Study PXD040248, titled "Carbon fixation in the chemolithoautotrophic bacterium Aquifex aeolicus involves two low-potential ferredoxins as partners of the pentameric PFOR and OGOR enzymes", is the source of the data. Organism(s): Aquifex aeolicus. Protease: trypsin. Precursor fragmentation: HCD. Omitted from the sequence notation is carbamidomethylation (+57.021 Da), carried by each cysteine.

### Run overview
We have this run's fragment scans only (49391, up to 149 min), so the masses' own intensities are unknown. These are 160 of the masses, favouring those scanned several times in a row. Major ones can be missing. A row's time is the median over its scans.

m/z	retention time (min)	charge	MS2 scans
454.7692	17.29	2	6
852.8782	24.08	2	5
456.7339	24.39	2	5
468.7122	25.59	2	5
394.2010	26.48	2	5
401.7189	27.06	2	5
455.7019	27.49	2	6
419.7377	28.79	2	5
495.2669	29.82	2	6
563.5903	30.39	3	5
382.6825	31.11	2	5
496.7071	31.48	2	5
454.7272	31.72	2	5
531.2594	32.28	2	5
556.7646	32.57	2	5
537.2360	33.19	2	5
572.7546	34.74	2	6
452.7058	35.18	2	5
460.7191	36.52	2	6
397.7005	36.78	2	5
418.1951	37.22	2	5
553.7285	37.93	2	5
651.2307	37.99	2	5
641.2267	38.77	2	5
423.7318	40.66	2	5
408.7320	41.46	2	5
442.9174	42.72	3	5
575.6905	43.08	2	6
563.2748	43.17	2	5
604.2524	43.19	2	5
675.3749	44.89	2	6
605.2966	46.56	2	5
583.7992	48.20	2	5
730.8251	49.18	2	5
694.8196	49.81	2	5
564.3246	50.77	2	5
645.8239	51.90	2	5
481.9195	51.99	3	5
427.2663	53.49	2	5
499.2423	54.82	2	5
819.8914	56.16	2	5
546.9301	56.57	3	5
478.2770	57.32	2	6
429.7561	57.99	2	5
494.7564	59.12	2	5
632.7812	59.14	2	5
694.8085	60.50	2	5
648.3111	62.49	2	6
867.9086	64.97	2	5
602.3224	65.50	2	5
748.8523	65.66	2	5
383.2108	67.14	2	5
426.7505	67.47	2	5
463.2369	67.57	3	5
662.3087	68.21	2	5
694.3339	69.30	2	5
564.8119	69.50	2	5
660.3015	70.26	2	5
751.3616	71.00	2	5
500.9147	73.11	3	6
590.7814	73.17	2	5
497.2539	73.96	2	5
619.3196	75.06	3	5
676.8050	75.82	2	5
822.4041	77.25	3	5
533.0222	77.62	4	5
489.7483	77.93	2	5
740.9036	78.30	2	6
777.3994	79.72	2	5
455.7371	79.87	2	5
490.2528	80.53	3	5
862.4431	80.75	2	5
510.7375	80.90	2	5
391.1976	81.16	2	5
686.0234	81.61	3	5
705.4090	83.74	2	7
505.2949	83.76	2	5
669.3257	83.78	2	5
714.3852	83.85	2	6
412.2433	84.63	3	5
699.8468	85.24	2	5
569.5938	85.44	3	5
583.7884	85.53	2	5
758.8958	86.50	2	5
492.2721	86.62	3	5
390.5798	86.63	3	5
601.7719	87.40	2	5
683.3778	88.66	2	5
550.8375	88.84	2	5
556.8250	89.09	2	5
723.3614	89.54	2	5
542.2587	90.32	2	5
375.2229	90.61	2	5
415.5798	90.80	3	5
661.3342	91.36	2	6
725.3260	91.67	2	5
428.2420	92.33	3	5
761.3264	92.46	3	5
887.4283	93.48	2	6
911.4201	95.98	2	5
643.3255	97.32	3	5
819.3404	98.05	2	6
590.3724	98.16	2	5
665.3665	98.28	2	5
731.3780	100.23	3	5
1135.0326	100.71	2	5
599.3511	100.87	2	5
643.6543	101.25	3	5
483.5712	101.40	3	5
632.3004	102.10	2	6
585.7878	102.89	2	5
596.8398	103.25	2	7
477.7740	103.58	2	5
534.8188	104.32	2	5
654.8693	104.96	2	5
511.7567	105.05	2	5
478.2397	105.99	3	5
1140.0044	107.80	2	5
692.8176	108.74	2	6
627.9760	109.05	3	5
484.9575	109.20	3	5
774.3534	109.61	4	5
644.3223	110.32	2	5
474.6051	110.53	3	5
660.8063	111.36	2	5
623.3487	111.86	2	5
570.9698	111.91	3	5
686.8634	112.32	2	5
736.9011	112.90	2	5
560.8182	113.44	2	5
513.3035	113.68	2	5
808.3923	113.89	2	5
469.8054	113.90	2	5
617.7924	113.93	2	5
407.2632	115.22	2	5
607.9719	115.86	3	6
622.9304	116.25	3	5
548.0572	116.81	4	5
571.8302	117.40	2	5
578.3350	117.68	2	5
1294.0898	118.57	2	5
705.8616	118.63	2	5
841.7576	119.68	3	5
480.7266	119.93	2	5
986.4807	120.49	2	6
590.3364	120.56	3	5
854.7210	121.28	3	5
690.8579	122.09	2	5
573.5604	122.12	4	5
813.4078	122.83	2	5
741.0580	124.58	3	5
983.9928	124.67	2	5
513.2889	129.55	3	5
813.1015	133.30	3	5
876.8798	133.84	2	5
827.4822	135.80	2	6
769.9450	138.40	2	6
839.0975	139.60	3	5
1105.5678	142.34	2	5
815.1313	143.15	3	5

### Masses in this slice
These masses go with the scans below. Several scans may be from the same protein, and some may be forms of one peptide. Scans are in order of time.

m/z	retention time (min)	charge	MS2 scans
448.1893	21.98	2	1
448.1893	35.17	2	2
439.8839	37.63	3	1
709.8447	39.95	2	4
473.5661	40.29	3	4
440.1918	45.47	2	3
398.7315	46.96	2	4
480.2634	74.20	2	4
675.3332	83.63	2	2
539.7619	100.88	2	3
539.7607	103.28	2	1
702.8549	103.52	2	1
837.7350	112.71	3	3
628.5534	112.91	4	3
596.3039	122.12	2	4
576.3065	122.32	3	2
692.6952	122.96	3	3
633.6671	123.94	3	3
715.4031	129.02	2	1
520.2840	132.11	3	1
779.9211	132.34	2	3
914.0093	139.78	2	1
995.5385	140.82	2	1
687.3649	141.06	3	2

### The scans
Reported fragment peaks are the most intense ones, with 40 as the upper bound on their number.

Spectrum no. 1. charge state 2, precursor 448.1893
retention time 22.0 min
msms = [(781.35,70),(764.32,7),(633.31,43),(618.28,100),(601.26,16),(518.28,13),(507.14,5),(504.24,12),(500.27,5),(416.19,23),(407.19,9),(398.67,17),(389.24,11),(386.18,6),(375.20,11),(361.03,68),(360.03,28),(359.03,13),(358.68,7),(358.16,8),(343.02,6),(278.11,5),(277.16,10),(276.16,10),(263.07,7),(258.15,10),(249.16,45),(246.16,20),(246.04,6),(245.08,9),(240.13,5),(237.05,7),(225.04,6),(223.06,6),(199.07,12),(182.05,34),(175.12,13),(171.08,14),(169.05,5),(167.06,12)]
What it could be:
* DM[Oxidation]DELEK (0.90)
Source protein: Succinate--CoA ligase [ADP-forming] subunit beta (sucC, O67546)
Ion assignments: 199.07 b2-CH4SO, 258.15 y2-H2O, 263.07 b2, 276.16 y2, 389.24 y3, 416.19 parent-CH4SO++, 500.27 y4-H2O, 507.14 b4, 518.28 y4, 633.31 y5

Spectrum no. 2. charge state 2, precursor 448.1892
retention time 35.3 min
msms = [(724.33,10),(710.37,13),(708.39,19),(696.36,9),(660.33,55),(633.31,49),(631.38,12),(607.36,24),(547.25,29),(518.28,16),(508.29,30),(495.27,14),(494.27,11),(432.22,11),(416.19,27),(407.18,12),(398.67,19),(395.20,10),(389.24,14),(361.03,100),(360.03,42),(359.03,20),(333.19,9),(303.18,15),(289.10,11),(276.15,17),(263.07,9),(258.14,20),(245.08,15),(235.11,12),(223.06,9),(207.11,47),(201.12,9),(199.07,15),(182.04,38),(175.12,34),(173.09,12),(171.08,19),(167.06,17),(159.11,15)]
The same precursor as scan 1, but 13 min later. Recurring here: scan 1's b2, y2, y3, y4 and y5.
What it could be:
* DM[Oxidation]DELEK (0.90)
Source protein: Succinate--CoA ligase [ADP-forming] subunit beta (sucC, O67546)
Ion assignments: 199.07 b2-CH4SO, 258.14 y2-H2O, 263.07 b2, 276.15 y2, 389.24 y3, 416.19 parent-CH4SO++, 518.28 y4, 633.31 y5

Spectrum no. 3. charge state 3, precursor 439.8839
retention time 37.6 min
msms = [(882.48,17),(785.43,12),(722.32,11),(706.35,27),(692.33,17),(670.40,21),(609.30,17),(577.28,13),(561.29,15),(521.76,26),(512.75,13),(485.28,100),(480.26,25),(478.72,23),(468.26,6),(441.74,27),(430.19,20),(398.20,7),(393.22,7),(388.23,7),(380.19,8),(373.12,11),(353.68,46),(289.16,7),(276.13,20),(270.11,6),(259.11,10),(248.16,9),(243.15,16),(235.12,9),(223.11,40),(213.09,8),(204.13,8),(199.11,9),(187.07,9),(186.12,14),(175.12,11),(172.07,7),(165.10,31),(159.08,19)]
What it could be:
* FQCPDGKPVNR (0.99)
Source protein: Succinate--CoA ligase [ADP-forming] subunit beta (sucC, O67546)
Ion assignments: 175.12 y1, 186.12 internal GK, 213.09 internal PD, 243.15 y4++, 259.11 b2-NH3, 270.11 internal PDG, 276.13 b2, 289.16 y2, 373.12 internal CPD, 388.23 y3, 398.20 internal PDGK, 441.74 y8++, 468.26 y4-NH3, 485.28 y4, 512.75 y9-H2O++, 521.76 y9++, 577.28 y10-NH3++, 670.40 y6, 785.43 y7, 882.48 y8

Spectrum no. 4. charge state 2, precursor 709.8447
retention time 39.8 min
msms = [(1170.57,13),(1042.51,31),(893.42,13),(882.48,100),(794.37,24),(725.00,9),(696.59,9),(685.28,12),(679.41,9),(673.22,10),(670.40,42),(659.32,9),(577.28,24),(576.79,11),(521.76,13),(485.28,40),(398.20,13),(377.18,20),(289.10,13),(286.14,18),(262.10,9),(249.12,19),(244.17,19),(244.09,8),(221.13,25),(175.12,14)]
Compared with scan 3, the neutral mass is about 101.04 Da heavier. The peaks in common include that scan's y1, y4, y6, y8 and y9++. Moved by the same mass: scan 3's b2 to 377.18 (b3 here).
What it could be:
* TFQCPDGKPVNR (0.99)
Source protein: Succinate--CoA ligase [ADP-forming] subunit beta (sucC, O67546)
Ion assignments: 175.12 y1, 221.13 a2, 249.12 b2, 289.10 internal QC, 377.18 b3, 398.20 internal PDGK, 485.28 y4, 521.76 y9++, 576.79 y10-H2O++, 577.28 y10-NH3++, 659.32 y11++, 670.40 y6, 882.48 y8, 1042.51 y9, 1170.57 y10

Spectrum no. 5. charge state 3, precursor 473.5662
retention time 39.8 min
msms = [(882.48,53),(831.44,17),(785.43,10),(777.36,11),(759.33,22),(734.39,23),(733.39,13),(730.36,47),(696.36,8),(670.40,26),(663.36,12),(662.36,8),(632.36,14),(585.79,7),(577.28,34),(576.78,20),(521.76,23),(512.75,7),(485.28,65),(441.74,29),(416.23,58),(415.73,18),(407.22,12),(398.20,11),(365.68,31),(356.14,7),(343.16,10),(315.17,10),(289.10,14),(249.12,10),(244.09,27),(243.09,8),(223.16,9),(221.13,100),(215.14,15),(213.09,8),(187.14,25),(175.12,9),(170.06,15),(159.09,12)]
The same neutral mass as scan 4, in a different charge state and at about the same time. The peaks in common include scan 4's b2, y1, y4, y6, y8 and y9++.
What it could be:
* TFQCPDGKPVNR (0.99)
Source protein: Succinate--CoA ligase [ADP-forming] subunit beta (sucC, O67546)
Ion assignments: 175.12 y1, 213.09 internal PD, 221.13 a2, 249.12 b2, 289.10 internal QC, 398.20 internal PDGK, 441.74 y8++, 485.28 y4, 512.75 y9-H2O++, 521.76 y9++, 576.78 y10-H2O++, 577.28 y10-NH3++, 585.79 y10++, 670.40 y6, 785.43 y7, 882.48 y8

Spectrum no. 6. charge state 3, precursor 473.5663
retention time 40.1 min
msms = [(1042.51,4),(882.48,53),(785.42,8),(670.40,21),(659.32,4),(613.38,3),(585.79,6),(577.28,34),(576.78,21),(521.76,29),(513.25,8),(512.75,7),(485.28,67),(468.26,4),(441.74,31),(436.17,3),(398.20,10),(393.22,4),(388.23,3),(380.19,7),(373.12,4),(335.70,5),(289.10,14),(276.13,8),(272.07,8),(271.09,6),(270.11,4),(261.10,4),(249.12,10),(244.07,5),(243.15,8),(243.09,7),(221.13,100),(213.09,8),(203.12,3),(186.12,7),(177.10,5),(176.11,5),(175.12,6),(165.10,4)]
The same precursor as scan 5 and at about the same time. Recurring here: that scan's y1, y4, y6, y7, y8, y8++, y9++ and y10++.
What it could be:
* TFQCPDGKPVNR (0.99)
Source protein: Succinate--CoA ligase [ADP-forming] subunit beta (sucC, O67546)
Ion assignments: 175.12 y1, 186.12 internal GK, 213.09 internal PD, 221.13 a2, 243.15 y4++, 249.12 b2, 261.10 internal QC-CO, 270.11 internal PDG, 276.13 internal FQ, 289.10 internal QC, 335.70 y6++, 373.12 internal CPD, 388.23 y3, 393.22 y7++, 398.20 internal PDGK, 436.17 internal FQC, 441.74 y8++, 468.26 y4-NH3, 485.28 y4, 512.75 y9-H2O++, 513.25 y9-NH3++, 521.76 y9++, 576.78 y10-H2O++, 577.28 y10-NH3++, 585.79 y10++, 613.38 y5, 659.32 y11++, 670.40 y6, 785.42 y7, 882.48 y8, 1042.51 y9

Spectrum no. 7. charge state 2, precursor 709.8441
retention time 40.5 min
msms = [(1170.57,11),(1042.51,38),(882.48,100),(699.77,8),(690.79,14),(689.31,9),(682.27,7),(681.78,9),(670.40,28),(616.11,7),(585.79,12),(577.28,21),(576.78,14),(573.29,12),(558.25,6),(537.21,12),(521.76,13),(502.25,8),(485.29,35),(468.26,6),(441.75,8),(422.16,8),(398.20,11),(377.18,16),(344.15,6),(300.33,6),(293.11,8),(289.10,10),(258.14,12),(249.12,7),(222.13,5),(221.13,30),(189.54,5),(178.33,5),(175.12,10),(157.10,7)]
Same precursor as scan 4. Recurring here: scan 4's b3, y1, y4, y6, y8, y9, y9++ and y10.
What it could be:
* TFQCPDGKPVNR (0.99)
Source protein: Succinate--CoA ligase [ADP-forming] subunit beta (sucC, O67546)
Ion assignments: 175.12 y1, 221.13 a2, 249.12 b2, 289.10 internal QC, 377.18 b3, 398.20 internal PDGK, 441.75 y8++, 468.26 y4-NH3, 485.29 y4, 521.76 y9++, 537.21 b4, 576.78 y10-H2O++, 577.28 y10-NH3++, 585.79 y10++, 670.40 y6, 882.48 y8, 1042.51 y9, 1170.57 y10

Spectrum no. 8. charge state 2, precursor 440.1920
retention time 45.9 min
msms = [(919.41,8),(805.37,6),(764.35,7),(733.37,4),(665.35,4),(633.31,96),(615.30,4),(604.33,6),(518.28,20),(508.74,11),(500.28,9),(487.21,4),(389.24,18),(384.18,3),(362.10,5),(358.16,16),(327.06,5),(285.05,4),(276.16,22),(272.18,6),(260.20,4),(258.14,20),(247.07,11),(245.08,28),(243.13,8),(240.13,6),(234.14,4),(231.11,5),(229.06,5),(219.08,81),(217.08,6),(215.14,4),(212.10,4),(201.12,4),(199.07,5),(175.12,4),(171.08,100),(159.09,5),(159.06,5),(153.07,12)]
Relative to scan 2, this peptide measures about 15.99 Da lighter. Shared peaks include that scan's y2, y3, y4 and y5. Moved by the same mass: that scan's b2 to 247.07.
What it could be:
* DMDELEK (0.99)
Source protein: Succinate--CoA ligase [ADP-forming] subunit beta (sucC, O67546)
Ion assignments: 215.14 internal EL-CO, 217.08 internal DE-CO, 219.08 a2, 229.06 b2-H2O, 243.13 internal EL, 245.08 internal DE, 247.07 b2, 258.14 y2-H2O, 276.16 y2, 358.16 internal DEL, 362.10 b3, 389.24 y3, 487.21 internal DELE, 518.28 y4, 615.30 y5-H2O, 633.31 y5, 764.35 y6

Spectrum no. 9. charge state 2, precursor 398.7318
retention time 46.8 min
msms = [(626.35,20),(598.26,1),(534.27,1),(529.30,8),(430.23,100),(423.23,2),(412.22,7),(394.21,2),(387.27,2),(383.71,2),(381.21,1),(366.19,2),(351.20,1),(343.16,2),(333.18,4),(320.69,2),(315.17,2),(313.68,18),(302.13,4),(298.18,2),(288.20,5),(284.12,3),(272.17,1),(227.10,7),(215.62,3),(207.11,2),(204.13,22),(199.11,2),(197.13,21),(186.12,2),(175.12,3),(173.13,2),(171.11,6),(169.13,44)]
What it could be:
* GIPVPEGK (0.99)
Source protein: Succinate--CoA ligase [ADP-forming] subunit beta (sucC, O67546)
Ion assignments: 169.13 internal PV-CO, 171.11 b2, 186.12 y2-H2O, 197.13 internal PV, 199.11 internal PE-CO, 204.13 y2, 215.62 y4++, 227.10 internal PE, 284.12 internal PEG, 313.68 y6++, 315.17 y3-H2O, 333.18 y3, 412.22 y4-H2O, 423.23 internal PVPE, 430.23 y4, 529.30 y5, 626.35 y6

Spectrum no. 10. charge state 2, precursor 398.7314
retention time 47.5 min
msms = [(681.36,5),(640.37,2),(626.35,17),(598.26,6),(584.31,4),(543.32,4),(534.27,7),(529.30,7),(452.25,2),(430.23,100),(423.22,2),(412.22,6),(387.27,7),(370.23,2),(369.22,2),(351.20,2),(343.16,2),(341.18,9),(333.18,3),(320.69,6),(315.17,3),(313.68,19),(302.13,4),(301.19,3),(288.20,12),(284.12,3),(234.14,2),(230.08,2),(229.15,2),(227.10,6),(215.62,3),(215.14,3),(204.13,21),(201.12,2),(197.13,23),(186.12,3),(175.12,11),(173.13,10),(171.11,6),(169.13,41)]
The same precursor as scan 9. The peaks in common include that scan's b2, y2, y3, y4, y4++, y5, y6 and y6++.
What it could be:
* GIPVPEGK (0.99)
Source protein: Succinate--CoA ligase [ADP-forming] subunit beta (sucC, O67546)
Ion assignments: 169.13 internal PV-CO, 171.11 b2, 186.12 y2-H2O, 197.13 internal PV, 204.13 y2, 215.62 y4++, 227.10 internal PE, 284.12 internal PEG, 313.68 y6++, 315.17 y3-H2O, 333.18 y3, 412.22 y4-H2O, 423.22 internal PVPE, 430.23 y4, 529.30 y5, 626.35 y6

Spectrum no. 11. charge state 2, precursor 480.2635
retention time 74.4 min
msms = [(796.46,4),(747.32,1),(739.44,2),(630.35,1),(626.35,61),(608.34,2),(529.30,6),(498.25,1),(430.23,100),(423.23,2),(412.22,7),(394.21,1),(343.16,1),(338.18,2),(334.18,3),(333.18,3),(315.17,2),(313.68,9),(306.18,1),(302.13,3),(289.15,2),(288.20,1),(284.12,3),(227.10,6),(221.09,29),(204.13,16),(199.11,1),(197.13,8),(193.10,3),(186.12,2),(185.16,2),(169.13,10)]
Against scan 9, the neutral mass is about 163.06 Da heavier. Recurring here: that scan's y2, y3, y4, y5, y6 and y6++. Shifted by that mass: scan 9's b2 to 334.18 (b3 here).
What it could be:
* YGIPVPEGK (0.99)
Source protein: Succinate--CoA ligase [ADP-forming] subunit beta (sucC, O67546)
Ion assignments: 169.13 internal PV-CO, 186.12 y2-H2O, 193.10 a2, 197.13 internal PV, 199.11 internal PE-CO, 204.13 y2, 221.09 b2, 227.10 internal PE, 284.12 internal PEG, 306.18 a3, 313.68 y6++, 315.17 y3-H2O, 333.18 y3, 334.18 b3, 412.22 y4-H2O, 430.23 y4, 529.30 y5, 608.34 y6-H2O, 626.35 y6, 739.44 y7, 796.46 y8

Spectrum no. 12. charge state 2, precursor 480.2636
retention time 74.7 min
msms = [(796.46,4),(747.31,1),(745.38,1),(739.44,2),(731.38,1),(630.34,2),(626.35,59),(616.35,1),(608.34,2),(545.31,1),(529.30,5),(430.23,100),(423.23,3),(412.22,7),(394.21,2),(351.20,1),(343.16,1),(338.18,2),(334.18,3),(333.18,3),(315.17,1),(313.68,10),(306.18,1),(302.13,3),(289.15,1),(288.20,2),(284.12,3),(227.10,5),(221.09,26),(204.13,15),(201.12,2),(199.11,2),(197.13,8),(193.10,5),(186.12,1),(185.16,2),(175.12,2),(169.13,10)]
The same precursor as scan 11 and at about the same time. The peaks in common include scan 11's y2, y3, y4, y5, y6, y6++, y7 and y8.
What it could be:
* YGIPVPEGK (0.99)
Source protein: Succinate--CoA ligase [ADP-forming] subunit beta (sucC, O67546)
Ion assignments: 169.13 internal PV-CO, 186.12 y2-H2O, 193.10 a2, 197.13 internal PV, 199.11 internal PE-CO, 204.13 y2, 221.09 b2, 227.10 internal PE, 284.12 internal PEG, 306.18 a3, 313.68 y6++, 315.17 y3-H2O, 333.18 y3, 334.18 b3, 412.22 y4-H2O, 430.23 y4, 529.30 y5, 608.34 y6-H2O, 626.35 y6, 739.44 y7, 796.46 y8

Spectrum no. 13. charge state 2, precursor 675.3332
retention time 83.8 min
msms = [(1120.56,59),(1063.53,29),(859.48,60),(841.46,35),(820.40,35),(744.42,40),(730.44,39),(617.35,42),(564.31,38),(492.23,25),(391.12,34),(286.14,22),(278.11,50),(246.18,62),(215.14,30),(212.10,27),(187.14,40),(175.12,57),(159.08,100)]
What it could be:
* SAAGGM[Oxidation]EIEEIVK (0.99)
Source protein: Succinate--CoA ligase [ADP-forming] subunit beta (sucC, O67546)
Ion assignments: 159.08 b2, 212.10 b3-H2O, 246.18 y2, 617.35 y5, 730.44 y6, 841.46 y7-H2O, 859.48 y7, 1063.53 y9, 1120.56 y10

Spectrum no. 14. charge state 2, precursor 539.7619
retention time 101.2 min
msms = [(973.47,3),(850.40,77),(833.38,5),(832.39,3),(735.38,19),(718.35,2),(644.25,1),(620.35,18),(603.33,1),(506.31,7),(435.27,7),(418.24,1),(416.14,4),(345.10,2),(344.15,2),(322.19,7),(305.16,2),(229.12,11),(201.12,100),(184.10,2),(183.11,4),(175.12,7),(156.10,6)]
What it could be:
* DIDDNALFR (0.99)
Source protein: Succinate--CoA ligase [ADP-forming] subunit beta (sucC, O67546)
Ion assignments: 175.12 y1, 201.12 a2, 229.12 b2, 305.16 y2-NH3, 322.19 y2, 344.15 b3, 345.10 internal DDN, 416.14 internal DDNA, 418.24 y3-NH3, 435.27 y3, 506.31 y4, 603.33 y5-NH3, 620.35 y5, 644.25 b6, 718.35 y6-NH3, 735.38 y6, 832.39 y7-H2O, 833.38 y7-NH3, 850.40 y7

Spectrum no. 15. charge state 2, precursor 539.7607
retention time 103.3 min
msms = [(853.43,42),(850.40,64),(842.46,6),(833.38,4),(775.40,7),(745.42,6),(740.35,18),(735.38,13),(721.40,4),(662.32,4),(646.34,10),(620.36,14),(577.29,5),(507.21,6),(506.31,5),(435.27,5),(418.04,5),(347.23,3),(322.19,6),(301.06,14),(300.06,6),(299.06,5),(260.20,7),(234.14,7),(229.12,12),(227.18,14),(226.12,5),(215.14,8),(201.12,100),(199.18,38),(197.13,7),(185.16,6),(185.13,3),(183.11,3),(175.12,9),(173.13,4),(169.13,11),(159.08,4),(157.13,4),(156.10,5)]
Same precursor as scan 14, but 2 min later. Recurring here: scan 14's b2, y1, y2, y3, y4, y5, y6 and y7.
What it could be:
* DIDDNALFR (0.99)
Source protein: Succinate--CoA ligase [ADP-forming] subunit beta (sucC, O67546)
Ion assignments: 157.13 internal AL-CO, 175.12 y1, 185.13 internal AL, 201.12 a2, 229.12 b2, 322.19 y2, 435.27 y3, 506.31 y4, 620.36 y5, 735.38 y6, 833.38 y7-NH3, 850.40 y7

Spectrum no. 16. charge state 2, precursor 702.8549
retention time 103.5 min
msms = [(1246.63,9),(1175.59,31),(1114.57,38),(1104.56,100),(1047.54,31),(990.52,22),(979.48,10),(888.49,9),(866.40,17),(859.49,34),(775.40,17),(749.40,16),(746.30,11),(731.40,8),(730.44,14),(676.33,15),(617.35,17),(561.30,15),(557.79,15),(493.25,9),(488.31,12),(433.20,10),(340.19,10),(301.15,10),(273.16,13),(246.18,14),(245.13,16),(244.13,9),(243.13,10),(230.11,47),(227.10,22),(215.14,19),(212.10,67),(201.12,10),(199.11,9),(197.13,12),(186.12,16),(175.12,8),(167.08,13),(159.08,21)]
Compared with scan 13, the neutral mass is about 55.04 Da heavier. Recurring here: scan 13's y2, y5 and y6. Moved by the same mass: that scan's y10 to 1175.59 (y11 here).
What it could be:
* ASAAGGMEIEEIVK (0.99)
Source protein: Succinate--CoA ligase [ADP-forming] subunit beta (sucC, O67546)
Ion assignments: 159.08 b2, 212.10 b3-H2O, 215.14 internal EI-CO, 230.11 b3, 243.13 internal EI, 246.18 y2, 273.16 a4, 301.15 b4, 488.31 y4, 617.35 y5, 730.44 y6, 990.52 y8, 1047.54 y9, 1104.56 y10, 1175.59 y11, 1246.63 y12

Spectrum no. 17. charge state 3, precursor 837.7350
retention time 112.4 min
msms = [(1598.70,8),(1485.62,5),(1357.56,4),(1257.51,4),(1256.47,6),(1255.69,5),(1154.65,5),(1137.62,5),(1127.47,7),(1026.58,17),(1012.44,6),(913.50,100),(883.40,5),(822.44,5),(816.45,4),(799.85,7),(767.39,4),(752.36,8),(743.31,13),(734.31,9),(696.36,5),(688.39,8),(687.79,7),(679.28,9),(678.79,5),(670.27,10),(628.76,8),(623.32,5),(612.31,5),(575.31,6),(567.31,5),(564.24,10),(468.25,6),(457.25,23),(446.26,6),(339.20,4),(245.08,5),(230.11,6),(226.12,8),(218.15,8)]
What it could be:
* HKDLEEMEDETQLPQLEVEAK (0.99)
Source protein: Succinate--CoA ligase [ADP-forming] subunit beta (sucC, O67546)
Ion assignments: 218.15 y2, 226.12 internal PQ, 230.11 internal TQ, 245.08 internal ED, 339.20 internal QLP, 446.26 y4, 457.25 y8++, 468.25 internal PQLE, 564.24 b9++, 567.31 internal PQLEV, 575.31 y5, 623.32 b5, 628.76 b10++, 670.27 b11-H2O++, 679.28 b11++, 688.39 y6, 696.36 internal PQLEVE, 734.31 b12-H2O++, 743.31 b12++, 752.36 b6, 799.85 b13++, 816.45 y7, 883.40 b7, 913.50 y8, 1012.44 b8, 1026.58 y9, 1127.47 b9, 1137.62 y10-NH3, 1154.65 y10, 1255.69 y11, 1357.56 b11, 1485.62 b12, 1598.70 b13

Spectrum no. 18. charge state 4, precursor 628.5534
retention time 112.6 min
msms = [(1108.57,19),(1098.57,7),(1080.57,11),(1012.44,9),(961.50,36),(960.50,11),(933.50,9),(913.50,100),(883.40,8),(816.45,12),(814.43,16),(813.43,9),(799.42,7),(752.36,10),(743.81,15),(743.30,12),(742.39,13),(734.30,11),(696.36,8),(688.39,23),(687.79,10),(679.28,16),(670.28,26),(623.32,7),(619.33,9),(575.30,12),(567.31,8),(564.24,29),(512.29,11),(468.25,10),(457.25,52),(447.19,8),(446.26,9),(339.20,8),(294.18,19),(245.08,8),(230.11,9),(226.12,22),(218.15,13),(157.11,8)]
Same neutral mass as scan 17, in a different charge state and at about the same time. Recurring here: scan 17's b11++, y2, y4, y5, y6, y7, y8 and y8++.
What it could be:
* HKDLEEMEDETQLPQLEVEAK (0.99)
Source protein: Succinate--CoA ligase [ADP-forming] subunit beta (sucC, O67546)
Ion assignments: 218.15 y2, 226.12 internal PQ, 230.11 internal TQ, 245.08 internal ED, 339.20 internal QLP, 446.26 y4, 457.25 y8++, 468.25 internal PQLE, 564.24 b9++, 567.31 internal PQLEV, 575.30 y5, 623.32 b5, 670.28 b11-H2O++, 679.28 b11++, 688.39 y6, 696.36 internal PQLEVE, 734.30 b12-H2O++, 752.36 b6, 799.42 y7-NH3, 816.45 y7, 883.40 b7, 913.50 y8, 1012.44 b8
Looks chimeric with: RPPYIDAFFK (2+, m/z 627.34): 294.18 y2, 512.29 y4, 742.39 b6, 813.43 b7, 960.50 b8

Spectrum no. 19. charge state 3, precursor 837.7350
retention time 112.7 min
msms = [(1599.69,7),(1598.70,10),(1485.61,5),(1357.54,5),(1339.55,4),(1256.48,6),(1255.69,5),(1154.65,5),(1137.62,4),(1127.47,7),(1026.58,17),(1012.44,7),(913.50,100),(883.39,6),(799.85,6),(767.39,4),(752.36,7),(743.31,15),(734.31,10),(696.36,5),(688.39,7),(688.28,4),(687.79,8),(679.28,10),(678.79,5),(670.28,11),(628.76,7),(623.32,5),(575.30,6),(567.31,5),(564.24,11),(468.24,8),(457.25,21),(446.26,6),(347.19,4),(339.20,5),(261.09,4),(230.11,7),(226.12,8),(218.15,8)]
Same precursor as scan 17 and at about the same time. Shared peaks include that scan's y4, y5, y6, y8, y8++, y9, y10 and y11.
What it could be:
* HKDLEEMEDETQLPQLEVEAK (0.99)
Source protein: Succinate--CoA ligase [ADP-forming] subunit beta (sucC, O67546)
Ion assignments: 218.15 y2, 226.12 internal PQ, 230.11 internal TQ, 261.09 internal EM, 339.20 internal QLP, 347.19 y3, 446.26 y4, 457.25 y8++, 468.24 internal PQLE, 564.24 b9++, 567.31 internal PQLEV, 575.30 y5, 623.32 b5, 628.76 b10++, 670.28 b11-H2O++, 679.28 b11++, 688.39 y6, 696.36 internal PQLEVE, 734.31 b12-H2O++, 743.31 b12++, 752.36 b6, 799.85 b13++, 883.39 b7, 913.50 y8, 1012.44 b8, 1026.58 y9, 1127.47 b9, 1137.62 y10-NH3, 1154.65 y10, 1255.69 y11, 1339.55 b11-H2O, 1357.54 b11, 1485.61 b12, 1598.70 b13

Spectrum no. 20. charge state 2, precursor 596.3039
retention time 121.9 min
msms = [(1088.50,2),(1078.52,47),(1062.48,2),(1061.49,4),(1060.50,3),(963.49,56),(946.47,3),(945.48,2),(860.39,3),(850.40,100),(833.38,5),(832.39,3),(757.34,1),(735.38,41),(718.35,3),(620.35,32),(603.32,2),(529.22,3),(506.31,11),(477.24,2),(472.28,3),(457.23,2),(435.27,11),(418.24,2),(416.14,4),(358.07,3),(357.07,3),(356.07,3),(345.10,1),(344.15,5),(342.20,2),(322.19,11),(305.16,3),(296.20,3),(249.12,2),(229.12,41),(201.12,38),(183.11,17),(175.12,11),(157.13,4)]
Against scan 14, the neutral mass is about 113.08 Da heavier. Recurring here: that scan's y1, y2, y3, y4, y5, y6 and y7. Moved by the same mass: scan 14's b2 to 342.20 (b3 here), b3 to 457.23 (b4 here), b6 to 757.34 (b7 here).
What it could be:
* LDIDDNALFR (0.99)
Source protein: Succinate--CoA ligase [ADP-forming] subunit beta (sucC, O67546)
Ion assignments: 175.12 y1, 201.12 a2, 229.12 b2, 305.16 y2-NH3, 322.19 y2, 342.20 b3, 344.15 internal DID, 345.10 internal DDN, 416.14 internal DDNA, 418.24 y3-NH3, 435.27 y3, 457.23 b4, 506.31 y4, 603.32 y5-NH3, 620.35 y5, 718.35 y6-NH3, 735.38 y6, 757.34 b7, 832.39 y7-H2O, 833.38 y7-NH3, 850.40 y7, 945.48 y8-H2O, 946.47 y8-NH3, 963.49 y8, 1060.50 y9-H2O, 1061.49 y9-NH3, 1078.52 y9

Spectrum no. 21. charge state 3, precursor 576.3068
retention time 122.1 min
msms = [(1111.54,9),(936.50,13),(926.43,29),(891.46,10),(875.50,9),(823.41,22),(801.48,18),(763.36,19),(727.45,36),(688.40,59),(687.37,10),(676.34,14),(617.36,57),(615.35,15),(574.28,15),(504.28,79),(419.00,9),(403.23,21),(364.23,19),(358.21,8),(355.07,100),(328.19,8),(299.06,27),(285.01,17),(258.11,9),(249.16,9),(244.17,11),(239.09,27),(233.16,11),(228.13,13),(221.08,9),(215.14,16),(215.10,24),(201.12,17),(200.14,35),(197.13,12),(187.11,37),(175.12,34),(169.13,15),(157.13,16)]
What it could be:
* NIDKEYYLAITLDR (0.99)
Source protein: Succinate--CoA ligase [ADP-forming] subunit beta (sucC, O67546)
Ion assignments: 175.12 y1, 200.14 a2, 228.13 b2, 403.23 y3, 504.28 y4, 617.36 y5, 688.40 y6, 763.36 b6, 801.48 y7, 926.43 b7

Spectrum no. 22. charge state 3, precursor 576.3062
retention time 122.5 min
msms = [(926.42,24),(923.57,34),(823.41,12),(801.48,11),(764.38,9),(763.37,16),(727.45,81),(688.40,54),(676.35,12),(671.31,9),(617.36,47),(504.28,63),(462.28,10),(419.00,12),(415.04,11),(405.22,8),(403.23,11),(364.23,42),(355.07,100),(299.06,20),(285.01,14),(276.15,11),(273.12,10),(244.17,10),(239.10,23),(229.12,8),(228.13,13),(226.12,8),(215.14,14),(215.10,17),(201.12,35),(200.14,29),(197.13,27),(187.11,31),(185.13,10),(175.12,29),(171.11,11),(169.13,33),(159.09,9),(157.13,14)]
Same precursor as scan 21 and at about the same time. Recurring here: that scan's b6, b7, y1, y3, y4, y5, y6 and y7.
What it could be:
* NIDKEYYLAITLDR (0.99)
Source protein: Succinate--CoA ligase [ADP-forming] subunit beta (sucC, O67546)
Ion assignments: 175.12 y1, 200.14 a2, 228.13 b2, 273.12 y2-NH3, 403.23 y3, 504.28 y4, 617.36 y5, 688.40 y6, 763.37 b6, 801.48 y7, 926.42 b7

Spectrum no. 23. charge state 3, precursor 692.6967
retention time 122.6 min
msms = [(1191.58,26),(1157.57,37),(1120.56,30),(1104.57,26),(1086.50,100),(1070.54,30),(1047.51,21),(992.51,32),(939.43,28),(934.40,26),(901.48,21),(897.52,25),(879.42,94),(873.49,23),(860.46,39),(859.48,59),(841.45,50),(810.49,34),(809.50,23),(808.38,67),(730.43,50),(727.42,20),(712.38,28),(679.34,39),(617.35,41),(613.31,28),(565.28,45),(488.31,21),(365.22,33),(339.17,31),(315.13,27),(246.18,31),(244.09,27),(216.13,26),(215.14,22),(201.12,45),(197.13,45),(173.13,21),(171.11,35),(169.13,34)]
Against scan 13, this peptide measures about 726.42 Da heavier. The peaks in common include scan 13's y2, y5, y6, y7 and y10.
What it could be:
* SKPVIMASAAGGM[Oxidation]EIEEIVK (0.50)
* SKPVIM[Oxidation]ASAAGGMEIEEIVK (0.40)
Source protein: Succinate--CoA ligase [ADP-forming] subunit beta (sucC, O67546)
Ion assignments, taking the likeliest candidate: 216.13 b2, 246.18 y2, 488.31 y4, 617.35 y5, 727.42 b7, 730.43 y6, 859.48 y7, 1120.56 y10, 1191.58 y11

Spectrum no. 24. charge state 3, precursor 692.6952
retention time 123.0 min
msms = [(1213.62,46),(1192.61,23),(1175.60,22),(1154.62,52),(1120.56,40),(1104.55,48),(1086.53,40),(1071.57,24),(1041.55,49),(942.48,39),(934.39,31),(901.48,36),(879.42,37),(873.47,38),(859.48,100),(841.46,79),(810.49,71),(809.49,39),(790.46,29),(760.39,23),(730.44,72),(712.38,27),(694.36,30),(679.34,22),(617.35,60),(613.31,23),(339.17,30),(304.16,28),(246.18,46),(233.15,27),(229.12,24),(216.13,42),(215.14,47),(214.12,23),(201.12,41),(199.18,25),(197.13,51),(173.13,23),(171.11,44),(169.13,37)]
Compared with scan 13, the neutral mass is about 726.41 Da heavier. The peaks in common include that scan's y2, y5, y6 and y7.
What it could be:
* SKPVIM[Oxidation]ASAAGGMEIEEIVK (0.90)
Source protein: Succinate--CoA ligase [ADP-forming] subunit beta (sucC, O67546)
Ion assignments: 216.13 b2, 246.18 y2, 617.35 y5, 730.44 y6, 841.46 y7-H2O, 859.48 y7, 901.48 b9, 1104.55 y10, 1175.60 y11

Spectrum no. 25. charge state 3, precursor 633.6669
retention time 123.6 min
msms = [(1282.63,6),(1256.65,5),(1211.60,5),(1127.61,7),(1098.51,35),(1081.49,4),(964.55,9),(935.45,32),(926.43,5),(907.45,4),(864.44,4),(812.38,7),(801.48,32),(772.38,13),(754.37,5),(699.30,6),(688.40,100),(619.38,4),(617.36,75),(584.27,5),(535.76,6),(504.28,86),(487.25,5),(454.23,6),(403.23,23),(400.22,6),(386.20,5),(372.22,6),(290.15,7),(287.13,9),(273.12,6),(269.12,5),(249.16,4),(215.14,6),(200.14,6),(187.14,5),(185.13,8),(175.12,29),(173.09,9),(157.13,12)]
Compared with scan 21, this peptide measures about 172.08 Da heavier. The peaks in common include that scan's y1, y3, y4, y5, y6 and y7. Moved by the same mass: that scan's b2 to 400.22 (b4 here), b6 to 935.45 (b8 here), b7 to 1098.51 (b9 here).
What it could be:
* ATNIDKEYYLAITLDR (0.99)
Source protein: Succinate--CoA ligase [ADP-forming] subunit beta (sucC, O67546)
Ion assignments: 157.13 internal LA-CO, 173.09 b2, 175.12 y1, 185.13 internal LA, 187.14 internal IT-CO, 215.14 internal IT, 269.12 b3-H2O, 273.12 y2-NH3, 287.13 b3, 290.15 y2, 372.22 a4, 386.20 y3-NH3, 400.22 b4, 403.23 y3, 487.25 y4-NH3, 504.28 y4, 584.27 internal KEYY, 617.36 y5, 688.40 y6, 754.37 b7-H2O, 772.38 b7, 801.48 y7, 907.45 a8, 935.45 b8, 964.55 y8, 1081.49 b9-NH3, 1098.51 b9, 1127.61 y9, 1211.60 b10, 1256.65 y10, 1282.63 b11

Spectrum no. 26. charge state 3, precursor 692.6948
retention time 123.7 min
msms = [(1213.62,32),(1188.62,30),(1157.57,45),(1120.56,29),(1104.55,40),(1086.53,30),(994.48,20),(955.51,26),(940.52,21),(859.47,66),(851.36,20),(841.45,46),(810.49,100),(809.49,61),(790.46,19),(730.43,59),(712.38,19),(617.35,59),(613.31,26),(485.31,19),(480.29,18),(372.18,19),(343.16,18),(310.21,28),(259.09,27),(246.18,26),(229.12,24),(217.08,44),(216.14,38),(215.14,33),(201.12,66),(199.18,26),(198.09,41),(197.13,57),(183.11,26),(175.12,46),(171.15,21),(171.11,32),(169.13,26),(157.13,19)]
The same precursor as scan 24. The peaks in common include scan 24's b2, y2, y5, y6, y7 and y10.
What it could be:
* SKPVIM[Oxidation]ASAAGGMEIEEIVK (0.85)
* something unlisted (0.15)
Source protein: Succinate--CoA ligase [ADP-forming] subunit beta (sucC, O67546)
Ion assignments: 216.14 b2, 246.18 y2, 310.21 internal PVI, 372.18 internal EIE, 617.35 y5, 730.43 y6, 841.45 y7-H2O, 859.47 y7, 955.51 b10-NH3, 1086.53 y10-H2O, 1104.55 y10, 1157.57 y11-H2O

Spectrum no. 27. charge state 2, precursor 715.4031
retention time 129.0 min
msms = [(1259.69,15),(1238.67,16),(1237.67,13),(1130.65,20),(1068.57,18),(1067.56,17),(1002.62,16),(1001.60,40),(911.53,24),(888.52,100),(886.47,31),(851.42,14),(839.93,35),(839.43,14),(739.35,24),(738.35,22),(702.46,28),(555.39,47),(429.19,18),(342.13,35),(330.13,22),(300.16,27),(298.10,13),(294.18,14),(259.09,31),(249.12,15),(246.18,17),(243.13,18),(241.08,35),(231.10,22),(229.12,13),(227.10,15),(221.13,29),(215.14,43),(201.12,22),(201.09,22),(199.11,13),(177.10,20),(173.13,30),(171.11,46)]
What it could be:
* VAEELGEFPLVVK (0.99)
Source protein: Succinate--CoA ligase [ADP-forming] subunit beta (sucC, O67546)
Ion assignments: 171.11 b2, 246.18 y2, 300.16 b3, 330.13 internal AEE, 429.19 b4, 555.39 y5, 702.46 y6, 888.52 y8, 1001.60 y9, 1130.65 y10, 1259.69 y11

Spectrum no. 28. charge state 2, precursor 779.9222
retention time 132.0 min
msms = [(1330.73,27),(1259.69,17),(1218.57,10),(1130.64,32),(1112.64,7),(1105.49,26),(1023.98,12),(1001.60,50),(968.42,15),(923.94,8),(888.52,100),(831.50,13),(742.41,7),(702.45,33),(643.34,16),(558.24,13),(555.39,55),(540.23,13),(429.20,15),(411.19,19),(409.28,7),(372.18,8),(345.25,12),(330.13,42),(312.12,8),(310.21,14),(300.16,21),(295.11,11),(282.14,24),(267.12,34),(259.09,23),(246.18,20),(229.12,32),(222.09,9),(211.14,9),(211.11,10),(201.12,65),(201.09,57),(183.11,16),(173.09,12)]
Compared with scan 27, this peptide measures about 129.04 Da heavier. The peaks in common include scan 27's y2, y5, y6, y8, y9, y10 and y11. Shifted by that mass: that scan's b2 to 300.16 (b3 here), b3 to 429.20 (b4 here), b4 to 558.24 (b5 here).
What it could be:
* EVAEELGEFPLVVK (0.99)
Source protein: Succinate--CoA ligase [ADP-forming] subunit beta (sucC, O67546)
Ion assignments: 173.09 internal AE-CO, 201.09 internal AE, 201.12 a2, 211.11 b2-H2O, 211.14 internal PL, 229.12 b2, 246.18 y2, 259.09 internal EE, 282.14 b3-H2O, 300.16 b3, 310.21 internal PLV, 312.12 internal AEE-H2O, 330.13 internal AEE, 345.25 y3, 372.18 internal EEL, 409.28 internal PLVV, 411.19 b4-H2O, 429.20 b4, 540.23 b5-H2O, 555.39 y5, 558.24 b5, 702.45 y6, 831.50 y7, 888.52 y8, 1001.60 y9, 1112.64 y10-H2O, 1130.64 y10, 1259.69 y11, 1330.73 y12

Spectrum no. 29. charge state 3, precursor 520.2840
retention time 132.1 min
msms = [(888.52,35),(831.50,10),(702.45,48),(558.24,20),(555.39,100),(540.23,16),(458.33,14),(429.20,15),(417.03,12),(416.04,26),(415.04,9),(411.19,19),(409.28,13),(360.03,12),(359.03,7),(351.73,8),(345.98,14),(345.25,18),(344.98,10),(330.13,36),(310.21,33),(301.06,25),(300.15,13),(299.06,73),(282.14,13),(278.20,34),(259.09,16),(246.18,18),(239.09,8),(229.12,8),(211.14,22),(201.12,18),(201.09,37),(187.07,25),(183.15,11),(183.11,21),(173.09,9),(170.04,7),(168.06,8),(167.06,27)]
Same neutral mass as scan 28, in a different charge state and at about the same time. Recurring here: that scan's b4, b5, y2, y3, y5, y6, y7 and y8.
What it could be:
* EVAEELGEFPLVVK (0.99)
Source protein: Succinate--CoA ligase [ADP-forming] subunit beta (sucC, O67546)
Ion assignments: 173.09 internal AE-CO, 183.15 internal PL-CO, 187.07 internal GE, 201.09 internal AE, 201.12 a2, 211.14 internal PL, 229.12 b2, 246.18 y2, 259.09 internal EE, 278.20 y5++, 282.14 b3-H2O, 300.15 b3, 310.21 internal PLV, 330.13 internal AEE, 345.25 y3, 351.73 y6++, 409.28 internal PLVV, 411.19 b4-H2O, 429.20 b4, 458.33 y4, 540.23 b5-H2O, 555.39 y5, 558.24 b5, 702.45 y6, 831.50 y7, 888.52 y8

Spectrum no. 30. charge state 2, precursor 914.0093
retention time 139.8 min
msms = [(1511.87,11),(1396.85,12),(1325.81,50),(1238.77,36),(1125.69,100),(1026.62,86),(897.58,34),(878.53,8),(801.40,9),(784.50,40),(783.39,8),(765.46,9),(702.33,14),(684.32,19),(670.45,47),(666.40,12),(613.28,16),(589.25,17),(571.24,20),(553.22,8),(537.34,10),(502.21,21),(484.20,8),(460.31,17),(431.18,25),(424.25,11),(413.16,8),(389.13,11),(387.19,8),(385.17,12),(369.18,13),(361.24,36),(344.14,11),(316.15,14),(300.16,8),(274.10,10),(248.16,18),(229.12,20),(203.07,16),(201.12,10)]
What it could be:
* SDLDASLVEINPLVLTK (0.99)
Source protein: Succinate--CoA ligase [ADP-forming] subunit beta (sucC, O67546)
Ion assignments: 201.12 internal SL, 203.07 b2, 229.12 internal DL, 248.16 y2, 274.10 internal DAS, 300.16 internal LDA, 316.15 b3, 344.14 internal DLD, 361.24 y3, 387.19 internal LDAS, 413.16 b4-H2O, 424.25 internal NPLV, 431.18 b4, 460.31 y4, 502.21 b5, 571.24 b6-H2O, 589.25 b6, 670.45 y6, 684.32 b7-H2O, 702.33 b7, 783.39 b8-H2O, 784.50 y7, 801.40 b8, 897.58 y8, 1026.62 y9, 1125.69 y10, 1238.77 y11, 1325.81 y12, 1396.85 y13, 1511.87 y14

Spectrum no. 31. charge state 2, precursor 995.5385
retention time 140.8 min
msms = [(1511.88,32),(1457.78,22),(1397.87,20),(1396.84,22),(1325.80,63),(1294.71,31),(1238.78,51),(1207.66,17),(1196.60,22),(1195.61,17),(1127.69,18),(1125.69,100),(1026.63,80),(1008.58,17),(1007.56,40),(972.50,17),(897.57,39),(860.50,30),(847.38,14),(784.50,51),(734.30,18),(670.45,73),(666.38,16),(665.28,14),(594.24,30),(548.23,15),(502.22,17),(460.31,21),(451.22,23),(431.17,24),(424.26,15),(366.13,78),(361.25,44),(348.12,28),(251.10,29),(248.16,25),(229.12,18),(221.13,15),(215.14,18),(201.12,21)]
Relative to scan 30, this peptide measures about 163.06 Da heavier. Shared peaks include scan 30's y7, y8, y9, y10, y11, y12, y13 and y14. Moved by the same mass: scan 30's b2 to 366.13 (b3 here), b4 to 594.24 (b5 here), b5 to 665.28 (b6 here).
What it could be:
* YSDLDASLVEINPLVLTK (0.99)
Source protein: Succinate--CoA ligase [ADP-forming] subunit beta (sucC, O67546)
Ion assignments: 201.12 internal SL, 215.14 internal LT, 229.12 internal DL, 248.16 y2, 251.10 b2, 348.12 b3-H2O, 361.25 y3, 366.13 b3, 424.26 internal NPLV, 460.31 y4, 594.24 b5, 665.28 b6, 670.45 y6, 734.30 b7-H2O, 784.50 y7, 847.38 b8-H2O, 897.57 y8, 1026.63 y9, 1125.69 y10, 1238.78 y11, 1325.80 y12, 1396.84 y13, 1511.88 y14

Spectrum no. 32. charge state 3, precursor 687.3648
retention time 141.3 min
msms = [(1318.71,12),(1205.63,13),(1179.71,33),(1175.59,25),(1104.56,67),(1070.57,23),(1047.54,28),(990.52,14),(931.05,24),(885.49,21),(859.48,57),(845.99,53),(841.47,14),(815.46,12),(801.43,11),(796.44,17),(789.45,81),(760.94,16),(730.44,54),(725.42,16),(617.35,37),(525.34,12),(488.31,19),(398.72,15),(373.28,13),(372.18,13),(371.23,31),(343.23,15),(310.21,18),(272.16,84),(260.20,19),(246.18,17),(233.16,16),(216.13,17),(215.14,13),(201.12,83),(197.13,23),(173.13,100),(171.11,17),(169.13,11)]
Against scan 26, this peptide measures about 15.99 Da lighter. The peaks in common include scan 26's b2, y2, y5, y6, y7 and y10.
What it could be:
* SKPVIMASAAGGMEIEEIVK (0.99)
Source protein: Succinate--CoA ligase [ADP-forming] subunit beta (sucC, O67546)
Ion assignments: 216.13 b2, 246.18 y2, 310.21 internal PVI, 372.18 internal EIE, 398.72 b8-H2O++, 488.31 y4, 525.34 b5, 617.35 y5, 730.44 y6, 796.44 b8-H2O, 841.47 y7-H2O, 859.48 y7, 885.49 b9, 990.52 y8, 1047.54 y9, 1070.57 b12, 1104.56 y10, 1175.59 y11
Looks chimeric with: TVAVIGAGNVGEHVASLILLK (3+, m/z 687.74): 201.12 b2, 260.20 y2, 272.16 b3, 371.23 b4, 373.28 y3, 1179.71 y11, 1205.63 b13

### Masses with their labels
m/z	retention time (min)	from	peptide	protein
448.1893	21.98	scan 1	DM[Oxidation]DELEK	sucC
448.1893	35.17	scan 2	DM[Oxidation]DELEK	sucC
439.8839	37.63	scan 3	FQCPDGKPVNR	sucC
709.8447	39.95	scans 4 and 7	TFQCPDGKPVNR	sucC
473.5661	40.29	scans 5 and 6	TFQCPDGKPVNR	sucC
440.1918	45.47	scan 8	DMDELEK	sucC
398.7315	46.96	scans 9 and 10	GIPVPEGK	sucC
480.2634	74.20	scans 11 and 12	YGIPVPEGK	sucC
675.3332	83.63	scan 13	SAAGGM[Oxidation]EIEEIVK	sucC
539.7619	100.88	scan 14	DIDDNALFR	sucC
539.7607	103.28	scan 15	DIDDNALFR	sucC
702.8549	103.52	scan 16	ASAAGGMEIEEIVK	sucC
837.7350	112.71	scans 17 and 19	HKDLEEMEDETQLPQLEVEAK	sucC
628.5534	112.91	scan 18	HKDLEEMEDETQLPQLEVEAK	sucC
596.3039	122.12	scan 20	LDIDDNALFR	sucC
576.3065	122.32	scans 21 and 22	NIDKEYYLAITLDR	sucC
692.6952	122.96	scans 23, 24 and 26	SKPVIM[Oxidation]ASAAGGMEIEEIVK	sucC
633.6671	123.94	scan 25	ATNIDKEYYLAITLDR	sucC
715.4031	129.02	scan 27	VAEELGEFPLVVK	sucC
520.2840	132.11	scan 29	EVAEELGEFPLVVK	sucC
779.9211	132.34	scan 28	EVAEELGEFPLVVK	sucC
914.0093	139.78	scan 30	SDLDASLVEINPLVLTK	sucC
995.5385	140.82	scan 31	YSDLDASLVEINPLVLTK	sucC
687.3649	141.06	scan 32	SKPVIMASAAGGMEIEEIVK	sucC

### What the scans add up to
- Scans 1, 2, 3, 4, 5, 6, 7, 8, 9, 10, 11, 12, 13, 14, 15, 16, 17, 18, 19, 20, 21, 22, 23, 24, 25, 26, 27, 28, 29, 30, 31 and 32: 17 peptides of Succinate--CoA ligase [ADP-forming] subunit beta (sucC, O67546). These scans cover residues 15-23, 33-46, 65-71, 83-94, 100-115, 118-137, 184-201 and 212-242 of its 385 residues.